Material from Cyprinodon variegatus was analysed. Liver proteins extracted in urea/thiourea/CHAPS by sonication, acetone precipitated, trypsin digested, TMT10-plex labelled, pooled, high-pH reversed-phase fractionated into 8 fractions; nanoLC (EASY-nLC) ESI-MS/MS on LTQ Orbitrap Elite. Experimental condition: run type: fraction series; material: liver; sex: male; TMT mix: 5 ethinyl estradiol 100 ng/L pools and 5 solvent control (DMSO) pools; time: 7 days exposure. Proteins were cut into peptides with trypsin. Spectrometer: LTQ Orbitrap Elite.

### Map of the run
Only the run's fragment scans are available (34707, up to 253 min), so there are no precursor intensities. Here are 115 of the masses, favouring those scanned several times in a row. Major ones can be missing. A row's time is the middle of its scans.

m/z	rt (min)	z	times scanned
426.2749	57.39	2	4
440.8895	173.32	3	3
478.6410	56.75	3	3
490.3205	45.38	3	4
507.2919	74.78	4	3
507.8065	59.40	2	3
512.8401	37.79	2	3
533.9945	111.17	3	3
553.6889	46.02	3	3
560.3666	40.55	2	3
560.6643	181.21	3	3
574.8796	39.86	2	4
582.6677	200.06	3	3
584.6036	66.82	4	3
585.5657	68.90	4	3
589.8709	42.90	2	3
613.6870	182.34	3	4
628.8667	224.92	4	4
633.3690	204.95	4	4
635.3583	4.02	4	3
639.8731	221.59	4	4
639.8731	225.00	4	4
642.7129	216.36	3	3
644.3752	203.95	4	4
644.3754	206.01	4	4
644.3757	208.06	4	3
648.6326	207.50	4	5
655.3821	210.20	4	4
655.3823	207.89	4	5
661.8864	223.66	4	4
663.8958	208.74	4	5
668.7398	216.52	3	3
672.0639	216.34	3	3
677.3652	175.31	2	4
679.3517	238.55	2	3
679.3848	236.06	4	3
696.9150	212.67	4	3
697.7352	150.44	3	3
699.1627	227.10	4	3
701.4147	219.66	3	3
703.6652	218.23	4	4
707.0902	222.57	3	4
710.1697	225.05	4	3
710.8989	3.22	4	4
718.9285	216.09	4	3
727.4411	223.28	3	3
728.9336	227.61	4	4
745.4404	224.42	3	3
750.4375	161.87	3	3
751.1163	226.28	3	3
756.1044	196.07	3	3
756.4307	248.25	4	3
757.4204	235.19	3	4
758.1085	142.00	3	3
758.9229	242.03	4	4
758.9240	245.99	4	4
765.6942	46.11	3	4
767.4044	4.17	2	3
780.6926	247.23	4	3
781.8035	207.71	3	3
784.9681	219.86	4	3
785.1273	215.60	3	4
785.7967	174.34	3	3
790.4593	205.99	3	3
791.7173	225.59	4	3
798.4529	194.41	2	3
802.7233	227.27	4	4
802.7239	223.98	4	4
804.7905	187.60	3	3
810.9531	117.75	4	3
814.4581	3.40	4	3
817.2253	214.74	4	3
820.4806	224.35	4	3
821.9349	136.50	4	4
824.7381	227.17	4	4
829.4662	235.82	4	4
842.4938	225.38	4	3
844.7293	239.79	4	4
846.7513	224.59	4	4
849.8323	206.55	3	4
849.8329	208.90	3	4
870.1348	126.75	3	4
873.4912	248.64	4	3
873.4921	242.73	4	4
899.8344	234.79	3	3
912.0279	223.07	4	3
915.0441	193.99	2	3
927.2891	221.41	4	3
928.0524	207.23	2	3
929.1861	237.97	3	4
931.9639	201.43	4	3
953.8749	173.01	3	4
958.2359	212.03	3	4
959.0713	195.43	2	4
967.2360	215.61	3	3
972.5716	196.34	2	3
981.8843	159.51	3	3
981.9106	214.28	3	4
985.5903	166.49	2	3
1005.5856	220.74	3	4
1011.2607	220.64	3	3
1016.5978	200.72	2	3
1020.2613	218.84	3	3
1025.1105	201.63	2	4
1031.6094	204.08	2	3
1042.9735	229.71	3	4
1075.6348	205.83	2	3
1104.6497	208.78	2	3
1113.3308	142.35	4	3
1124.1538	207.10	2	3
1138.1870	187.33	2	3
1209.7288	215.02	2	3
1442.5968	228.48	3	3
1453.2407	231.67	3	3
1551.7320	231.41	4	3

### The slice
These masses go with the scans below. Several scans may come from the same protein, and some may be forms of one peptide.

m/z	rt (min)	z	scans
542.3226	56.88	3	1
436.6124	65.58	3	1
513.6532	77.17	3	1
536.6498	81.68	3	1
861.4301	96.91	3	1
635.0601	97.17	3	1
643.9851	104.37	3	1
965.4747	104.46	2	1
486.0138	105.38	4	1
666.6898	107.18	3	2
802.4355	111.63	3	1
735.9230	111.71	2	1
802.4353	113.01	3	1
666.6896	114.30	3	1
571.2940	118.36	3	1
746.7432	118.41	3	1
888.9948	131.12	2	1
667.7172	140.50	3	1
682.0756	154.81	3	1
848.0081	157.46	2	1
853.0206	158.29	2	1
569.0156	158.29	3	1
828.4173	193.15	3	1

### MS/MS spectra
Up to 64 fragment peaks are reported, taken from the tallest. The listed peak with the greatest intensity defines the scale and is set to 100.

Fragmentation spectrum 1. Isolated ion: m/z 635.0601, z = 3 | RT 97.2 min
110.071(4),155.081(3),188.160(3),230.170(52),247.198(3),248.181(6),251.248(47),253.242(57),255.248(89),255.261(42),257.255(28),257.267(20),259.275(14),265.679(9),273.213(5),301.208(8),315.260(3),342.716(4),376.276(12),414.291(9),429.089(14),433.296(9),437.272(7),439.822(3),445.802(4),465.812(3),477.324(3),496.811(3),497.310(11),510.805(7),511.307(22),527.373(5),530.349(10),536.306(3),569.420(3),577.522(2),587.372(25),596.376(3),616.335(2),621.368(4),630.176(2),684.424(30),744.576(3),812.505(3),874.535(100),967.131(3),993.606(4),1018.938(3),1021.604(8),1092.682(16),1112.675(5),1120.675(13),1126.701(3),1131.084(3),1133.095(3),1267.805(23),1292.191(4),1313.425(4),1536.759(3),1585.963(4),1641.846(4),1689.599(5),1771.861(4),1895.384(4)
Peptide: (tmt)-K(tmt)ATDFVVPGPGK(tmt) (prob. 0.98)
From: Isocitrate dehydrogenase [NADP] (A0A3Q2C9H4)
Ions assigned: 376.276 y1 | 433.296 y2 | 530.349 y3 | 265.679 y3^2 | 587.372 y4 | 684.424 y5 | 342.716 y5^2 | 874.535 b4 | 1021.604 b5 | 511.307 b5^2 | 1120.675 b6 | 993.606 a5 | 1092.682 a6 | 230.170 whole tag

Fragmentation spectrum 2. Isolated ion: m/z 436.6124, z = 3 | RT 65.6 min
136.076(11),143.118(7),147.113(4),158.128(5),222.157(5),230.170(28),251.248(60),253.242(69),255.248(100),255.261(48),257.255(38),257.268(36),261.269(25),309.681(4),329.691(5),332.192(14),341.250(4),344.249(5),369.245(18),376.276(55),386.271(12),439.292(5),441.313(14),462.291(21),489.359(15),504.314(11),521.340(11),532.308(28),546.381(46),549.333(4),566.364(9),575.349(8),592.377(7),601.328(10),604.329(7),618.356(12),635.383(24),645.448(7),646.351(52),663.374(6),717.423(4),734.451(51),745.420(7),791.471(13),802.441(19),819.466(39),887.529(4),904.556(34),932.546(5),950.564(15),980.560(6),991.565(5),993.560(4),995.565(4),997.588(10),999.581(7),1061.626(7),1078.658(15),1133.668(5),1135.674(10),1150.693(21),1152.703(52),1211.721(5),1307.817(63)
Peptide: (tmt)-RYNVGIK(tmt) (prob. 0.99)
From: Isocitrate dehydrogenase [NADP] (A0A3Q2C9H4)
Ions assigned: 376.276 y1 | 489.359 y2 | 546.381 y3 | 645.448 y4 | 386.271 b1 | 549.333 b2 | 663.374 b3 | 332.192 b3^2 | 819.466 b5 | 932.546 b6 | 532.308 b2-NH3 | 646.351 b3-NH3 | 745.420 b4-NH3 | 802.441 b5-NH3 | 521.340 a2 | 635.383 a3 | 791.471 a5 | 904.556 a6 | 1307.817 p | 136.076 immonium Y | 230.170 whole tag

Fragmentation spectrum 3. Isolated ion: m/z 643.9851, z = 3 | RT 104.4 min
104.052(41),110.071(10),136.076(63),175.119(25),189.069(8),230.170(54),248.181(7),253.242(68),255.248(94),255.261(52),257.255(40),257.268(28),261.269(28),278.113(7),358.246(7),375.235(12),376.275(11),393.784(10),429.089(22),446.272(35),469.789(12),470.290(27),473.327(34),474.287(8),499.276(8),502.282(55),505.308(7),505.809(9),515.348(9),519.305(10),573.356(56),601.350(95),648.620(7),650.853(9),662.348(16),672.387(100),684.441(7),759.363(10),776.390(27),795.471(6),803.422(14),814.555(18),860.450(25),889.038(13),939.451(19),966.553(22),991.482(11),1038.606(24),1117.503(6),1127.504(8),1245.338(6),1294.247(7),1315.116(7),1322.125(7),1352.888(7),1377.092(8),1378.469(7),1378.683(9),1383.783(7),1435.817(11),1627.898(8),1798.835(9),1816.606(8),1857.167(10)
Peptide: (tmt)-GTGGVAMGMYNTDASIR (prob. 0.99)
From: Isocitrate dehydrogenase [NADP] (A0A3Q2C9H4)
Ions assigned: 175.119 y1 | 375.235 y3 | 446.272 y4 | 662.348 y6 | 776.390 y7 | 939.451 y8 | 502.282 b4 | 601.350 b5 | 672.387 b6 | 803.422 b7 | 860.450 b8 | 991.482 b9 | 759.363 y7-NH3 | 474.287 a4 | 573.356 a5 | 104.052 immonium M | 136.076 immonium Y | 230.170 whole tag

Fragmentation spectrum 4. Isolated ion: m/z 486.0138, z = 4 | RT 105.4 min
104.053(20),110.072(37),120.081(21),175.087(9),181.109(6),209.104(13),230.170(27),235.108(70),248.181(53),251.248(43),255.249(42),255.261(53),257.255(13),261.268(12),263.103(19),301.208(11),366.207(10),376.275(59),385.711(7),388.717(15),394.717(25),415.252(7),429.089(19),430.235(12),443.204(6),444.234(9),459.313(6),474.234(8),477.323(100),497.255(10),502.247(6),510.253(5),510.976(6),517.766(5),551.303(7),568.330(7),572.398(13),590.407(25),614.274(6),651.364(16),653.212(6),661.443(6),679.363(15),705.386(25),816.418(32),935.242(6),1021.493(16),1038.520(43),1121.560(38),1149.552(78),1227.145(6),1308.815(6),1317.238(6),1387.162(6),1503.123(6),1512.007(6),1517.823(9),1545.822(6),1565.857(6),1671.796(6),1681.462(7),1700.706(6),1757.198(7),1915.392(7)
Peptide: (tmt)-DFAHSSFQMALTK(tmt) (prob. 0.99)
From: Isocitrate dehydrogenase [NADP] (A0A3Q2C9H4)
Ions assigned: 376.275 y1 | 477.323 y2 | 590.407 y3 | 661.443 y4 | 1021.493 b7 | 1149.552 b8 | 459.313 y2-H2O | 572.398 y3-H2O | 502.247 b7-H2O^2 | 1121.560 a8 | 443.204 FAHS internal | 104.053 immonium M | 110.072 immonium H | 120.081 immonium F | 230.170 whole tag

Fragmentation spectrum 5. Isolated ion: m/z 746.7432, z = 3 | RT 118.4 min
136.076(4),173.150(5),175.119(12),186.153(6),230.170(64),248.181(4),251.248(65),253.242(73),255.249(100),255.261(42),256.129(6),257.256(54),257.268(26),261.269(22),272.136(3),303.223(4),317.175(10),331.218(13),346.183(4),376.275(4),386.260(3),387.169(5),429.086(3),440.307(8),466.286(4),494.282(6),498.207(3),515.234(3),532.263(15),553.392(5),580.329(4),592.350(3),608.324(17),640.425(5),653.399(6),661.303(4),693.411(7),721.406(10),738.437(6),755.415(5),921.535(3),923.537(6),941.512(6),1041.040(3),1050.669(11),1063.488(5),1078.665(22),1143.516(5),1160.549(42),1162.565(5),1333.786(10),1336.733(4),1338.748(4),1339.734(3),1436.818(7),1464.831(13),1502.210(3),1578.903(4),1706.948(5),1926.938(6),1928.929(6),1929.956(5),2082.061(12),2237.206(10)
Peptide: (tmt)-TYNLK(tmt)PGTMIEWGNR (prob. 0.99)
From: Nipsnap homolog 1 (C. elegans) (A0A3Q2EI40)
Ions assigned: 175.119 y1 | 346.183 y3 | 532.263 y4 | 661.303 y5 | 1063.488 y9 | 1160.549 y10 | 331.218 b1 | 494.282 b2 | 608.324 b3 | 721.406 b4 | 1078.665 b5 | 1333.786 b8 | 1464.831 b9 | 1706.948 b11 | 272.136 y2-NH3 | 515.234 y4-NH3 | 1143.516 y10-NH3 | 303.223 a1 | 466.286 a2 | 580.329 a3 | 693.411 a4 | 1050.669 a5 | 256.129 PGT internal | 387.169 PGTM internal | 136.076 immonium Y | 230.170 whole tag

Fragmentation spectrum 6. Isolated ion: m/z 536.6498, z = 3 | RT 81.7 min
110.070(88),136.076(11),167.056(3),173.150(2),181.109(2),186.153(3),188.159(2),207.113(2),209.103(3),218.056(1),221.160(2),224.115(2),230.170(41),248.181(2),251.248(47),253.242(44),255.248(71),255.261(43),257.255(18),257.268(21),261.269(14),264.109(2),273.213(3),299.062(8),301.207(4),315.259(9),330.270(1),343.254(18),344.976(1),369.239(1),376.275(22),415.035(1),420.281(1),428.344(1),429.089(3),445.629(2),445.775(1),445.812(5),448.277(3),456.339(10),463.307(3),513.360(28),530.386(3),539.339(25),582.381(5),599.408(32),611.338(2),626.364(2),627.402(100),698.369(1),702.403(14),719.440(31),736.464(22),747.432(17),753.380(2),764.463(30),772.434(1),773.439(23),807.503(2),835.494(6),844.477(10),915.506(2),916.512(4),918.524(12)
Peptide: (tmt)-IIGNHAAYYK(tmt) (prob. 0.99)
From: 26S proteasome non-ATPase regulatory subunit 13 (A0A3Q2CC38)
Ions assigned: 376.275 y1 | 539.339 y2 | 702.403 y3 | 773.439 y4 | 844.477 y5 | 343.254 b1 | 456.339 b2 | 513.360 b3 | 627.402 b4 | 764.463 b5 | 835.494 b6 | 747.432 b5-NH3 | 315.259 a1 | 428.344 a2 | 599.408 a4 | 736.464 a5 | 807.503 a6 | 181.109 HA-CO internal | 209.103 HA internal | 110.070 immonium H | 136.076 immonium Y | 230.170 whole tag

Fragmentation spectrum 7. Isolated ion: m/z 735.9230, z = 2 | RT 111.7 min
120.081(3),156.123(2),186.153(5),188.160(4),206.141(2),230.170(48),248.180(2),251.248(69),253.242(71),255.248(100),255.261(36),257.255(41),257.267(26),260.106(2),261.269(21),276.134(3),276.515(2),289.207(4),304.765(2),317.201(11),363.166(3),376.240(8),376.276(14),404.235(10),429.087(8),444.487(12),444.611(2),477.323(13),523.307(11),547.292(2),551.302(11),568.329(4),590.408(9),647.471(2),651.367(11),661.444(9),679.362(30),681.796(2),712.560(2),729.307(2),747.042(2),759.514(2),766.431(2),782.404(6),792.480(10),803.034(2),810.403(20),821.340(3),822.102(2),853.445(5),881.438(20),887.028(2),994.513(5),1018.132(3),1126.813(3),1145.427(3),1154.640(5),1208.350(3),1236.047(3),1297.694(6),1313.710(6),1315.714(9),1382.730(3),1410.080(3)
Relative to scan 4, this peptide measures about 470.19 Da lighter. Recurring here: scan 4's y1, y2, y3 and y4. Moved by the same mass: scan 4's b7 to 551.302 (b3 here), b8 to 679.362 (b4 here).
Peptide: (tmt)-SSFQMALTK(tmt) (prob. 0.99)
From: Isocitrate dehydrogenase [NADP] (A0A3Q2C9H4)
Ions assigned: 376.276 y1 | 477.323 y2 | 590.408 y3 | 661.444 y4 | 792.480 y5 | 1154.640 y8 | 317.201 b1 | 404.235 b2 | 551.302 b3 | 679.362 b4 | 810.403 b5 | 881.438 b6 | 994.513 b7 | 289.207 a1 | 376.240 a2 | 523.307 a3 | 651.367 a4 | 782.404 a5 | 853.445 a6 | 363.166 SFQ internal | 120.081 immonium F | 230.170 whole tag

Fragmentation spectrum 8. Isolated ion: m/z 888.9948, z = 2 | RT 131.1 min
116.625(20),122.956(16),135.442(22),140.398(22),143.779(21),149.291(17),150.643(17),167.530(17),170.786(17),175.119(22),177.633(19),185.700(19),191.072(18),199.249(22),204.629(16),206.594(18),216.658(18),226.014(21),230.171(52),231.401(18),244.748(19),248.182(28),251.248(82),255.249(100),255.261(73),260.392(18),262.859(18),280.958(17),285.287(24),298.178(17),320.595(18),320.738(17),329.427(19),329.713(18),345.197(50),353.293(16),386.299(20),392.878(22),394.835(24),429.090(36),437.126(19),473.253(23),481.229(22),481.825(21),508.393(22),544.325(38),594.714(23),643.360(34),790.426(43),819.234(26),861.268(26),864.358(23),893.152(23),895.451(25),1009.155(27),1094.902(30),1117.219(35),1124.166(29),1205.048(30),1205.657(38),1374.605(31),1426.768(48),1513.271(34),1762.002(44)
Peptide: (tmt)-DQVAFITGGGSGIGLR (prob. 0.90)
From: Peroxisomal 2,4-dienoyl-CoA reductase [(3E)-enoyl-CoA-producing] (A0A3Q2DM43)
Ions assigned: 175.119 y1 | 1205.657 y13 | 345.197 b1 | 473.253 b2 | 643.360 b4 | 790.426 b5 | 544.325 a3 | 230.171 whole tag

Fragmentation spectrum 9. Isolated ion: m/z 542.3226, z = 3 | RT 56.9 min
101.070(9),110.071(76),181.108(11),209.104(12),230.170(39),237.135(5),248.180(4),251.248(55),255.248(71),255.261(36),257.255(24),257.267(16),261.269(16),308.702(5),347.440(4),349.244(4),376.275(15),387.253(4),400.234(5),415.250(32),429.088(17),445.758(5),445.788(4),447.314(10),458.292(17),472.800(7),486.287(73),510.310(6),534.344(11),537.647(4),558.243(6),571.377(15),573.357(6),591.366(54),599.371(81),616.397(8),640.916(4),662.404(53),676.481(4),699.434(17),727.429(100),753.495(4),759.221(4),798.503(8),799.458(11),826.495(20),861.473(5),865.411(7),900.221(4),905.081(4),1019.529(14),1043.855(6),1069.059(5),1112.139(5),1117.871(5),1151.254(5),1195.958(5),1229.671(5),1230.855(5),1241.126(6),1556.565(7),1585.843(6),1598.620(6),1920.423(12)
Peptide: (tmt)-GQALQVHAGSAK(tmt) (prob. 0.99)
From: Peroxisomal 2,4-dienoyl-CoA reductase [(3E)-enoyl-CoA-producing] (A0A3Q2DM43)
Ions assigned: 376.275 y1 | 447.314 y2 | 534.344 y3 | 591.366 y4 | 662.404 y5 | 799.458 y6 | 400.234 y6^2 | 415.250 b2 | 486.287 b3 | 599.371 b4 | 727.429 b5 | 826.495 b6 | 573.357 y4-H2O | 387.253 a2 | 458.292 a3 | 571.377 a4 | 699.434 a5 | 798.503 a6 | 181.108 HA-CO internal | 209.104 HA internal | 237.135 VH internal | 101.070 immonium Q | 110.071 immonium H | 230.170 whole tag

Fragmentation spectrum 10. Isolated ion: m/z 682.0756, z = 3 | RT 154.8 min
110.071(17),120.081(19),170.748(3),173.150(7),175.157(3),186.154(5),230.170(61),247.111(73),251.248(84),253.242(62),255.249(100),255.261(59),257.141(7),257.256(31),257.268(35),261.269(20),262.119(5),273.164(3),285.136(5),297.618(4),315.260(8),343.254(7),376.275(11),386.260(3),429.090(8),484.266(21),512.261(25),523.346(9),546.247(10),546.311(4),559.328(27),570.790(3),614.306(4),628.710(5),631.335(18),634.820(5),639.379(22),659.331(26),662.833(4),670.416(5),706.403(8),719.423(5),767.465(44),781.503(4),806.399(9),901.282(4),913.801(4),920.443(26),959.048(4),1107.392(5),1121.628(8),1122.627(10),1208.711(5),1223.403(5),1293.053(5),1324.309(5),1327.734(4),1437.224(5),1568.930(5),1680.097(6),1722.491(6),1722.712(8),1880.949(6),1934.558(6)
Peptide: (tmt)-LTDFVK(tmt)DPFFK(tmt) (prob. 0.99)
From: 26S proteasome non-ATPase regulatory subunit 13 (A0A3Q2CC38)
Ions assigned: 376.275 y1 | 523.346 y2 | 670.416 y3 | 767.465 y4 | 343.254 b1 | 559.328 b3 | 706.403 b4 | 639.379 b7^2 | 315.260 a1 | 120.081 immonium F | 230.170 whole tag

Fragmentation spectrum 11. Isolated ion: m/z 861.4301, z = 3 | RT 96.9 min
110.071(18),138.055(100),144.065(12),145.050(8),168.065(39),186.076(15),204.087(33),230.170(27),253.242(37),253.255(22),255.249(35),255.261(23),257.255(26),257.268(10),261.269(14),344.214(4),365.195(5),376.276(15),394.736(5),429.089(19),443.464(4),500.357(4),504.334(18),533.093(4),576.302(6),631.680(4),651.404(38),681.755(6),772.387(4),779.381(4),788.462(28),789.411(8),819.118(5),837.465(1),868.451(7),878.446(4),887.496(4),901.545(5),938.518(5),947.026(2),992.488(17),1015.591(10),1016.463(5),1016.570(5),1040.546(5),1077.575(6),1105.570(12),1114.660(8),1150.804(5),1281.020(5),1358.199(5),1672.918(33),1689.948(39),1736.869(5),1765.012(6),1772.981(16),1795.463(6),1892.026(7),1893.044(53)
Peptide: (tmt)-N(HexNAc2Hex3)MTVNLHFQK(tmt) (prob. 0.90)
From: Acid ceramidase N-terminal domain-containing protein (A0A3Q2DD85)
Ions assigned: 376.276 y1 | 504.334 y2 | 651.404 y3 | 788.462 y4 | 394.736 y4^2 | 901.545 y5 | 1015.591 y6 | 1114.660 y7 | 344.214 b1 | 576.302 b3 | 789.411 b5 | 772.387 b5-NH3 | 138.055 HexNAc fragment | 144.065 HexNAc fragment | 168.065 HexNAc-2H2O | 186.076 HexNAc-H2O | 204.087 HexNAc | 631.680 Y1^3 | 947.026 Y1^2 | 1689.948 Y0 | 1893.044 Y1 | 365.195 NLH internal | 110.071 immonium H | 230.170 whole tag

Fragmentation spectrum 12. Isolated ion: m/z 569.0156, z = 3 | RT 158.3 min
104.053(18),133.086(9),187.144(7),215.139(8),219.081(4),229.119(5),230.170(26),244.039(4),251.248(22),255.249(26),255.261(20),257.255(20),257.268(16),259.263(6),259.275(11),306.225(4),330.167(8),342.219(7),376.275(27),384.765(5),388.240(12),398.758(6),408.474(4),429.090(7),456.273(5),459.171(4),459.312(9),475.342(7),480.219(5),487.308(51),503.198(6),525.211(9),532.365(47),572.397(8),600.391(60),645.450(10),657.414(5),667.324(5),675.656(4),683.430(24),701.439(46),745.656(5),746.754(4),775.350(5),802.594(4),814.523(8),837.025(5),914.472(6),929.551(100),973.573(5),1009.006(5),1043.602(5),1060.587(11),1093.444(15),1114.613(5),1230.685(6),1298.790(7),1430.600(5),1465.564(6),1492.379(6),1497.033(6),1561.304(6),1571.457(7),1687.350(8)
Peptide: (tmt)-GTVLTLDMLGVK(tmt) (prob. 0.99)
From: N-acetylneuraminate-9-phosphate synthase (A0A3Q2EFL1)
Ions assigned: 376.275 y1 | 475.342 y2 | 532.365 y3 | 645.450 y4 | 388.240 b2 | 487.308 b3 | 600.391 b4 | 701.439 b5 | 814.523 b6 | 929.551 b7 | 1060.587 b8 | 1230.685 b10 | 683.430 b5-H2O | 459.312 a3 | 572.397 a4 | 187.144 LT-CO internal | 215.139 LT internal | 229.119 LD internal | 330.167 TLD internal | 104.053 immonium M | 230.170 whole tag

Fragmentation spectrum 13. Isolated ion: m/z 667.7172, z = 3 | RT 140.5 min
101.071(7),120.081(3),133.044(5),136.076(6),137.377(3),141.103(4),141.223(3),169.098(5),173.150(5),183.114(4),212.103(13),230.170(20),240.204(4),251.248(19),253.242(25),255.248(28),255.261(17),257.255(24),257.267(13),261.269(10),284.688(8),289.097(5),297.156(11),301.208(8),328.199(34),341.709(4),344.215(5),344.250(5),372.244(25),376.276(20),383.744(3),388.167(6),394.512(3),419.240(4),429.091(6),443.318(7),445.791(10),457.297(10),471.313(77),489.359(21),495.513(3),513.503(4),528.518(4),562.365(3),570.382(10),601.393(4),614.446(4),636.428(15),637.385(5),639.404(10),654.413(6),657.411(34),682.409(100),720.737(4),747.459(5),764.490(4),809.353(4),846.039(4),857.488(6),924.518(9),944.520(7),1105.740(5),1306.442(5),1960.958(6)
Peptide: (tmt)-AAVPNPAQVC(cam)QFLK(tmt) (prob. 0.99)
From: Dolichyl-diphosphooligosaccharide--protein glycosyltransferase subunit 2 (A0A3Q2C847)
Ions assigned: 376.276 y1 | 489.359 y2 | 636.428 y3 | 764.490 y4 | 924.518 y5 | 301.208 b1 | 372.244 b2 | 471.313 b3 | 682.409 b5 | 747.459 y4-NH3 | 344.250 a2 | 443.318 a3 | 654.413 a5 | 297.156 PAQ internal | 388.167 QVC(cam) internal | 101.071 immonium Q | 120.081 immonium F | 133.044 immonium C(cam) | 230.170 whole tag

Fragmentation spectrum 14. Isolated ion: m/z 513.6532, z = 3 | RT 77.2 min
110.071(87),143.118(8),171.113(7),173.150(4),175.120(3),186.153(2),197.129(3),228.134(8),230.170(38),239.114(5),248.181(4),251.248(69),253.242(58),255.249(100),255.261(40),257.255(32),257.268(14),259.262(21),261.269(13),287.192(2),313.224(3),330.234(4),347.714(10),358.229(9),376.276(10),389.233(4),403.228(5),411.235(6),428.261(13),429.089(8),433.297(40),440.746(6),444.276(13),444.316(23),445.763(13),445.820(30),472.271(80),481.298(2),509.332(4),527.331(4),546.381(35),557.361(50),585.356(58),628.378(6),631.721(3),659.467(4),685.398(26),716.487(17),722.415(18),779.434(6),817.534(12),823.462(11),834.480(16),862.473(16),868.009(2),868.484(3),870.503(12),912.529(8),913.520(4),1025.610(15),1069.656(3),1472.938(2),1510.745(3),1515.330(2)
Peptide: (tmt)-GANIHTGIIGK(tmt) (prob. 0.99)
From: N-sulfoglucosamine sulfohydrolase (sulfamidase) (A0A3Q2E4V4)
Ions assigned: 376.276 y1 | 433.297 y2 | 546.381 y3 | 659.467 y4 | 330.234 y4^2 | 716.487 y5 | 817.534 y6 | 287.192 b1 | 358.229 b2 | 472.271 b3 | 585.356 b4 | 722.415 b5 | 823.462 b6 | 440.746 b7^2 | 403.228 b6-H2O^2 | 862.473 b7-H2O | 444.276 a3 | 557.361 a4 | 110.071 immonium H | 230.170 whole tag

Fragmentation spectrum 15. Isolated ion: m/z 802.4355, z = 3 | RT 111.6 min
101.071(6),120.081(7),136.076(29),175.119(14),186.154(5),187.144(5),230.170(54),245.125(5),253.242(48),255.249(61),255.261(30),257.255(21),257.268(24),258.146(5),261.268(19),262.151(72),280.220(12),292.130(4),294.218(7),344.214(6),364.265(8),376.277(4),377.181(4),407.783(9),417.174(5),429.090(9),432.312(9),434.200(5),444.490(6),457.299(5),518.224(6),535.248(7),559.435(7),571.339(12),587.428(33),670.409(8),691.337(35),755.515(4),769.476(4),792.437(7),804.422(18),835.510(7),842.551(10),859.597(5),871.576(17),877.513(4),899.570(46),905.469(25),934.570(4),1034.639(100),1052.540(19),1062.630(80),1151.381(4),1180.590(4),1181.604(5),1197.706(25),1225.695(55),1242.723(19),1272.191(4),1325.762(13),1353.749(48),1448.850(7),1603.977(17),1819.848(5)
Peptide: (tmt)-K(tmt)PASGYYQFTIGVTGDSR (prob. 0.99)
From: Dolichyl-diphosphooligosaccharide--protein glycosyltransferase subunit 2 (A0A3Q2C847)
Ions assigned: 175.119 y1 | 262.151 y2 | 377.181 y3 | 434.200 y4 | 535.248 y5 | 691.337 y7 | 804.422 y8 | 905.469 y9 | 1052.540 y10 | 1180.590 y11 | 587.428 b1 | 294.218 b1^2 | 755.515 b3 | 842.551 b4 | 899.570 b5 | 1062.630 b6 | 1225.695 b7 | 1353.749 b8 | 245.125 y2-NH3 | 417.174 y4-NH3 | 518.224 y5-NH3 | 792.437 b10-H2O^2 | 559.435 a1 | 871.576 a5 | 1034.639 a6 | 1197.706 a7 | 1325.762 a8 | 258.146 GVT internal | 292.130 YQ internal | 101.071 immonium Q | 120.081 immonium F | 136.076 immonium Y | 230.170 whole tag | 1181.604 y11 13C

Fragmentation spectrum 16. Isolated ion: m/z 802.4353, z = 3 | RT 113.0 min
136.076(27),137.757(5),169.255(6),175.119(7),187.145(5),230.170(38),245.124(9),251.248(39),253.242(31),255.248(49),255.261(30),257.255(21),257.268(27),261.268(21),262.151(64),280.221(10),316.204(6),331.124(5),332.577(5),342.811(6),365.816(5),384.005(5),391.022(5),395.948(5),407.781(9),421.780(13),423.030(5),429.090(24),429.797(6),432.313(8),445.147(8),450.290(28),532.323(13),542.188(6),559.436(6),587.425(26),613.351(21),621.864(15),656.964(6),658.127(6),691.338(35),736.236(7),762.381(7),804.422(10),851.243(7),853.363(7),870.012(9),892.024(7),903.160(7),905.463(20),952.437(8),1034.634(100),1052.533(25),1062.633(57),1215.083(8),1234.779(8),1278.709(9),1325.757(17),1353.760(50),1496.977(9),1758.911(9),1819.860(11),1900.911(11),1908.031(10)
Same precursor as scan 15. The peaks in common include scan 15's b6, b8, y1, y2, y7, y8, y9 and y10.
Peptide: (tmt)-K(tmt)PASGYYQFTIGVTGDSR (prob. 0.99)
From: Dolichyl-diphosphooligosaccharide--protein glycosyltransferase subunit 2 (A0A3Q2C847)
Ions assigned: 175.119 y1 | 262.151 y2 | 691.338 y7 | 804.422 y8 | 905.463 y9 | 1052.533 y10 | 587.425 b1 | 421.780 b4^2 | 450.290 b5^2 | 1062.633 b6 | 613.351 b7^2 | 1353.760 b8 | 245.124 y2-NH3 | 559.436 a1 | 1034.634 a6 | 1325.757 a8 | 136.076 immonium Y | 230.170 whole tag

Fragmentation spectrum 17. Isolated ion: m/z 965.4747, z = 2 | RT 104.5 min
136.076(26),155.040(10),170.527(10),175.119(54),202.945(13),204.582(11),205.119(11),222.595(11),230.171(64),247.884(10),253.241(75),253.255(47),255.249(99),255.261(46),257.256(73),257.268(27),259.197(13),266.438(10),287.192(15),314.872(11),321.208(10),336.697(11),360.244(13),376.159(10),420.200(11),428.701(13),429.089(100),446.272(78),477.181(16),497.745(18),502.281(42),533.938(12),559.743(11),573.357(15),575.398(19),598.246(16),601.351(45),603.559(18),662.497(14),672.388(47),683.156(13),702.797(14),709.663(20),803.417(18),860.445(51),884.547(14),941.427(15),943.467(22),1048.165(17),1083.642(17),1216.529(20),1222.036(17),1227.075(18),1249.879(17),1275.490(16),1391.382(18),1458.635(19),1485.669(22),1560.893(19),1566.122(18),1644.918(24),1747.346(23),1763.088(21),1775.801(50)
Same neutral mass as scan 3, in a different charge state and at about the same time. Shared peaks include that scan's b4, b5, b6, b8, y1 and y4.
Peptide: (tmt)-GTGGVAMGMYNTDASIR (prob. 0.99)
From: Isocitrate dehydrogenase [NADP] (A0A3Q2C9H4)
Ions assigned: 175.119 y1 | 446.272 y4 | 287.192 b1 | 502.281 b4 | 601.351 b5 | 672.388 b6 | 860.445 b8 | 259.197 a1 | 360.244 a2 | 573.357 a5 | 136.076 immonium Y | 230.171 whole tag

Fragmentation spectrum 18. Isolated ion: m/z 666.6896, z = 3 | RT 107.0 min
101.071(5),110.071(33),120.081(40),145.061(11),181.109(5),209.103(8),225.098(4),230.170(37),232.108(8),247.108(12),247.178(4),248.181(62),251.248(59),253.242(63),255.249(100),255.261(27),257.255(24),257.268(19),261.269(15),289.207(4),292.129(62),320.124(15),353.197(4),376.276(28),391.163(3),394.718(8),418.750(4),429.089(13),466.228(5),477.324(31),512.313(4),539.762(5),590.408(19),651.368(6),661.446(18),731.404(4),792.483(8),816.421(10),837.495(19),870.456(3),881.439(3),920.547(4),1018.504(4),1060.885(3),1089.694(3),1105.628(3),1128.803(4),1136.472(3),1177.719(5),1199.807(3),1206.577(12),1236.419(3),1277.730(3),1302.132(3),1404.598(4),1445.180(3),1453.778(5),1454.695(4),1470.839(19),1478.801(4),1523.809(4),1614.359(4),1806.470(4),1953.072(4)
Against scan 4, this peptide measures about 57.02 Da heavier. Shared peaks include that scan's y1, y2, y3 and y4. Shifted by that mass: scan 4's b8 to 1206.577.
Peptide: (tmt)-DFAH(cam)SSFQMALTK(tmt) (prob. 0.70) or something else (prob. 0.30)
From: Isocitrate dehydrogenase [NADP] (A0A3Q2C9H4), if the peptide is right
Ions assigned: 376.276 y1 | 477.324 y2 | 590.408 y3 | 661.446 y4 | 792.483 y5 | 920.547 y6 | 466.228 b6^2 | 539.762 b7^2 | 1206.577 b8 | 101.071 immonium Q | 110.071 immonium H | 120.081 immonium F | 230.170 whole tag

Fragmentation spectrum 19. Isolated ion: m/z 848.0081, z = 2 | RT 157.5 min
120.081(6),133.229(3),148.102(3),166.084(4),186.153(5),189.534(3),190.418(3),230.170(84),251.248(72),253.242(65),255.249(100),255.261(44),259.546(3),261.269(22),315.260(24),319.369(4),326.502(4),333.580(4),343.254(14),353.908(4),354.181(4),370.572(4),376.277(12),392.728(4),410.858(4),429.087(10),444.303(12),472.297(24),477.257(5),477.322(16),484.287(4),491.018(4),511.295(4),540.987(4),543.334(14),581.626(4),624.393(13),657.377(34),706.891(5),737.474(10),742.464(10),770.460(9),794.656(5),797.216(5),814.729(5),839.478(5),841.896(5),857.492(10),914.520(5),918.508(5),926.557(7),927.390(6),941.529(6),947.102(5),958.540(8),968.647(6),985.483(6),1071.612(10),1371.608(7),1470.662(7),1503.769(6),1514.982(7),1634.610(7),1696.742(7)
Peptide: (tmt)-LEANLSTLFTK(tmt) (prob. 0.99)
From: Apoptosis inhibitor 5 (A0A3Q2DYM0)
Ions assigned: 376.277 y1 | 477.322 y2 | 624.393 y3 | 737.474 y4 | 343.254 b1 | 472.297 b2 | 543.334 b3 | 657.377 b4 | 770.460 b5 | 857.492 b6 | 958.540 b7 | 839.478 b6-H2O | 315.260 a1 | 444.303 a2 | 742.464 a5 | 120.081 immonium F | 230.170 whole tag

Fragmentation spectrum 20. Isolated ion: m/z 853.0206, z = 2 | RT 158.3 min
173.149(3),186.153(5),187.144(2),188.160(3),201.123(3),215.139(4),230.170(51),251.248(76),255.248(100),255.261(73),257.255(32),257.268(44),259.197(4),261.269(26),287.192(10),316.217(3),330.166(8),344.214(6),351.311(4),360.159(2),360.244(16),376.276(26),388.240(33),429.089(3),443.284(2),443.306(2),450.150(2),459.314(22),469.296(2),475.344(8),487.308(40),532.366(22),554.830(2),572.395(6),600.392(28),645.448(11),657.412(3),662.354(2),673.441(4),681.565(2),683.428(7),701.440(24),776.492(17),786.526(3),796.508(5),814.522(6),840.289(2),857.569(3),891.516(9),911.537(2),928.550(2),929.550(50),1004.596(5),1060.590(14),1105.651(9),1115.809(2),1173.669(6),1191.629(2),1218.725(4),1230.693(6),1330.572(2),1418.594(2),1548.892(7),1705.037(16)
The same neutral mass as scan 12, at another charge and at about the same time. The peaks in common include that scan's b6, b7, b8, b10, y1, y2, y3 and y4.
Peptide: (tmt)-GTVLTLDMLGVK(tmt) (prob. 0.99)
From: N-acetylneuraminate-9-phosphate synthase (A0A3Q2EFL1)
Ions assigned: 376.276 y1 | 475.344 y2 | 532.366 y3 | 645.448 y4 | 776.492 y5 | 891.516 y6 | 1004.596 y7 | 1105.651 y8 | 1218.725 y9 | 287.192 b1 | 388.240 b2 | 487.308 b3 | 600.392 b4 | 701.440 b5 | 814.522 b6 | 929.550 b7 | 1060.590 b8 | 1173.669 b9 | 1230.693 b10 | 469.296 b3-H2O | 683.428 b5-H2O | 796.508 b6-H2O | 911.537 b7-H2O | 259.197 a1 | 360.244 a2 | 459.314 a3 | 572.395 a4 | 673.441 a5 | 786.526 a6 | 1705.037 p | 187.144 LT-CO internal | 201.123 TV internal | 215.139 LT internal | 330.166 TLD internal | 360.159 LDM internal | 230.170 whole tag

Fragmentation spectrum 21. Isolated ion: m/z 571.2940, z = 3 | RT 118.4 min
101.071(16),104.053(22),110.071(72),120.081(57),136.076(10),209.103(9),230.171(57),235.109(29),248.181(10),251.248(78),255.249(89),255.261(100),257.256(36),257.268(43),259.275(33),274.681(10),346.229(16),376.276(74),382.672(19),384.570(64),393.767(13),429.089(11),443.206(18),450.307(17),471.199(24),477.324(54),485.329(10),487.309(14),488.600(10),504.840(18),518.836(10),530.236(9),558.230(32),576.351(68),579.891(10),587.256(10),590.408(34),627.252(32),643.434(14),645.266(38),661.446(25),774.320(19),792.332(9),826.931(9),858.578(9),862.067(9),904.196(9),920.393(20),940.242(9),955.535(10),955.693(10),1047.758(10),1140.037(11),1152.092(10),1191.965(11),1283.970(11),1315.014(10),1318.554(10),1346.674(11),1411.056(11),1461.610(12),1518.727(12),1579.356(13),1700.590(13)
Against scan 4, this peptide measures about 229.17 Da lighter. Recurring here: scan 4's y1, y2, y3 and y4. Shifted by that mass: scan 4's b7 to 792.332, b8 to 920.393.
Peptide: DFAHSSFQMALTK(tmt) (prob. 0.99)
From: Isocitrate dehydrogenase [NADP] (A0A3Q2C9H4)
Ions assigned: 376.276 y1 | 477.324 y2 | 590.408 y3 | 661.446 y4 | 471.199 b4 | 558.230 b5 | 645.266 b6 | 792.332 b7 | 920.393 b8 | 643.434 y4-H2O | 627.252 b6-H2O | 774.320 b7-H2O | 235.109 a2 | 443.206 a4 | 530.236 a5 | 101.071 immonium Q | 104.053 immonium M | 110.071 immonium H | 120.081 immonium F | 230.171 whole tag

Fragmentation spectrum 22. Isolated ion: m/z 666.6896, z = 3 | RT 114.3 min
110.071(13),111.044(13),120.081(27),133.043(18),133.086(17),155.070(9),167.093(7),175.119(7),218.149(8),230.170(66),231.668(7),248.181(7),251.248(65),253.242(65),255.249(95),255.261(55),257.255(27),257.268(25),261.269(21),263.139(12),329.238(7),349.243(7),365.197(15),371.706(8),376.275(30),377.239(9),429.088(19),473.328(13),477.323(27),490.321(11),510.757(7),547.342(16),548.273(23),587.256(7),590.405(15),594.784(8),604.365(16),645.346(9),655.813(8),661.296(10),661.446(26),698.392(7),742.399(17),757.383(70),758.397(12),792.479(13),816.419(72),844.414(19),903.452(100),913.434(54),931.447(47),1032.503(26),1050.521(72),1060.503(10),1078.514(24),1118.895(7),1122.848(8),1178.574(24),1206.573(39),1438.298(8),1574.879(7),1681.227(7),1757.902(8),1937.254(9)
Relative to scan 4, this peptide measures about 57.02 Da heavier. The peaks in common include that scan's y1, y2, y3 and y4. Moved by the same mass: scan 4's b7 to 1078.514, b8 to 1206.573.
Peptide: (tmt)-DFAH(cam)SSFQMALTK(tmt) (prob. 0.65) or something else (prob. 0.35)
From: Isocitrate dehydrogenase [NADP] (A0A3Q2C9H4), if the peptide is right
Ions assigned: 376.275 y1 | 477.323 y2 | 590.405 y3 | 661.446 y4 | 792.479 y5 | 757.383 b4 | 844.414 b5 | 931.447 b6 | 1078.514 b7 | 1206.573 b8 | 913.434 b6-H2O | 1060.503 b7-H2O | 594.784 b8-H2O^2 | 816.419 a5 | 903.452 a6 | 1050.521 a7 | 1178.574 a8 | 110.071 immonium H | 120.081 immonium F | 230.170 whole tag

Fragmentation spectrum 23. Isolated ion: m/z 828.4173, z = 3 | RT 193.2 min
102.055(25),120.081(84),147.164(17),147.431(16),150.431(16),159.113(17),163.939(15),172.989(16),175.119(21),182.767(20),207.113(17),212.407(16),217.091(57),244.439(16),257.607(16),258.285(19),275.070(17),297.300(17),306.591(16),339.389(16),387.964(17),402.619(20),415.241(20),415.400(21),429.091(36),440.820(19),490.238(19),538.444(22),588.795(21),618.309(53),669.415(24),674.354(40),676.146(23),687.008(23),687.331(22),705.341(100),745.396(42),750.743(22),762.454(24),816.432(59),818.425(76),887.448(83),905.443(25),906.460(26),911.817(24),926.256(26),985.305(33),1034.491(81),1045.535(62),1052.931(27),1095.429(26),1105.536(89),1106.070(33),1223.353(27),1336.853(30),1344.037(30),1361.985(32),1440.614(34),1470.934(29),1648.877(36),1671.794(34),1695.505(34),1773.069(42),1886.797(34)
Peptide: (tmt)-SWDSLSEAFSVASAAAALSNNR (prob. 0.99)
From: Dolichyl-diphosphooligosaccharide--protein glycosyltransferase subunit 2 (A0A3Q2C847)
Ions assigned: 175.119 y1 | 490.238 y4 | 674.354 y6 | 745.396 y7 | 816.432 y8 | 1045.535 y11 | 618.309 b3 | 705.341 b4 | 818.425 b5 | 1034.491 b7 | 1105.536 b8 | 687.331 b4-H2O | 887.448 b6-H2O | 102.055 immonium E | 120.081 immonium F

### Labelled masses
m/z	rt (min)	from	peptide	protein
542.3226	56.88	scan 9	(tmt)-GQALQVHAGSAK(tmt)	Peroxisomal 2,4-dienoyl-CoA reductase [(3E)-enoyl-CoA-producing] (A0A3Q2DM43)
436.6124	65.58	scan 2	(tmt)-RYNVGIK(tmt)	Isocitrate dehydrogenase [NADP] (A0A3Q2C9H4)
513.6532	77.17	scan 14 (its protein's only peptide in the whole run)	(tmt)-GANIHTGIIGK(tmt)	N-sulfoglucosamine sulfohydrolase (sulfamidase) (A0A3Q2E4V4) (rests on one peptide)
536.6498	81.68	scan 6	(tmt)-IIGNHAAYYK(tmt)	26S proteasome non-ATPase regulatory subunit 13 (A0A3Q2CC38)
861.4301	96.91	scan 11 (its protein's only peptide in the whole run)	(tmt)-N(HexNAc2Hex3)MTVNLHFQK(tmt)	Acid ceramidase N-terminal domain-containing protein (A0A3Q2DD85) (rests on one peptide)
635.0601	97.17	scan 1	(tmt)-K(tmt)ATDFVVPGPGK(tmt)	Isocitrate dehydrogenase [NADP] (A0A3Q2C9H4)
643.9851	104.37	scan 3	(tmt)-GTGGVAMGMYNTDASIR	Isocitrate dehydrogenase [NADP] (A0A3Q2C9H4)
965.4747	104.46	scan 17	(tmt)-GTGGVAMGMYNTDASIR	Isocitrate dehydrogenase [NADP] (A0A3Q2C9H4)
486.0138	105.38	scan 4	(tmt)-DFAHSSFQMALTK(tmt)	Isocitrate dehydrogenase [NADP] (A0A3Q2C9H4)
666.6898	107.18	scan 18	(tmt)-DFAH(cam)SSFQMALTK(tmt) (uncertain)	Isocitrate dehydrogenase [NADP] (A0A3Q2C9H4), if the peptide is right
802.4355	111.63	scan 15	(tmt)-K(tmt)PASGYYQFTIGVTGDSR	Dolichyl-diphosphooligosaccharide--protein glycosyltransferase subunit 2 (A0A3Q2C847)
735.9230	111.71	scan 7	(tmt)-SSFQMALTK(tmt)	Isocitrate dehydrogenase [NADP] (A0A3Q2C9H4)
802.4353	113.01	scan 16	(tmt)-K(tmt)PASGYYQFTIGVTGDSR	Dolichyl-diphosphooligosaccharide--protein glycosyltransferase subunit 2 (A0A3Q2C847)
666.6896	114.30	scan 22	(tmt)-DFAH(cam)SSFQMALTK(tmt) (uncertain)	Isocitrate dehydrogenase [NADP] (A0A3Q2C9H4), if the peptide is right
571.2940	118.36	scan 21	DFAHSSFQMALTK(tmt)	Isocitrate dehydrogenase [NADP] (A0A3Q2C9H4)
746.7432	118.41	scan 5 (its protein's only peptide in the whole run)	(tmt)-TYNLK(tmt)PGTMIEWGNR	Nipsnap homolog 1 (C. elegans) (A0A3Q2EI40) (rests on one peptide)
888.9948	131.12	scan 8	(tmt)-DQVAFITGGGSGIGLR	Peroxisomal 2,4-dienoyl-CoA reductase [(3E)-enoyl-CoA-producing] (A0A3Q2DM43)
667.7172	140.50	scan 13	(tmt)-AAVPNPAQVC(cam)QFLK(tmt)	Dolichyl-diphosphooligosaccharide--protein glycosyltransferase subunit 2 (A0A3Q2C847)
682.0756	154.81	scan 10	(tmt)-LTDFVK(tmt)DPFFK(tmt)	26S proteasome non-ATPase regulatory subunit 13 (A0A3Q2CC38)
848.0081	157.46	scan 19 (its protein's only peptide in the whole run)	(tmt)-LEANLSTLFTK(tmt)	Apoptosis inhibitor 5 (A0A3Q2DYM0) (rests on one peptide)
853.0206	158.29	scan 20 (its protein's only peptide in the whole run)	(tmt)-GTVLTLDMLGVK(tmt)	N-acetylneuraminate-9-phosphate synthase (A0A3Q2EFL1) (rests on one peptide)
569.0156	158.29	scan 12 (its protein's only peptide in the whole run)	(tmt)-GTVLTLDMLGVK(tmt)	N-acetylneuraminate-9-phosphate synthase (A0A3Q2EFL1) (rests on one peptide)
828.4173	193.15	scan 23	(tmt)-SWDSLSEAFSVASAAAALSNNR	Dolichyl-diphosphooligosaccharide--protein glycosyltransferase subunit 2 (A0A3Q2C847)

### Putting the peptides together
- Scans 1, 2, 3, 4, 7, 17 and 21: 5 peptides of Isocitrate dehydrogenase [NADP] (A0A3Q2C9H4). These scans cover residues 66-72, 140-151 and 173-202 of its 414 residues. Scans 18 and 22 may belong here too.
- Scans 6 and 10: 2 peptides of 26S proteasome non-ATPase regulatory subunit 13 (A0A3Q2CC38). These scans cover residues 43-53 and 167-176 of its 378 residues.
- Scans 8 and 9: 2 peptides of Peroxisomal 2,4-dienoyl-CoA reductase [(3E)-enoyl-CoA-producing] (A0A3Q2DM43). These scans cover residues 34-49 and 177-188 of its 300 residues.
- Scans 13, 15, 16 and 23: 3 peptides of Dolichyl-diphosphooligosaccharide--protein glycosyltransferase subunit 2 (A0A3Q2C847). These scans cover residues 65-78, 247-268 and 342-359 of its 633 residues.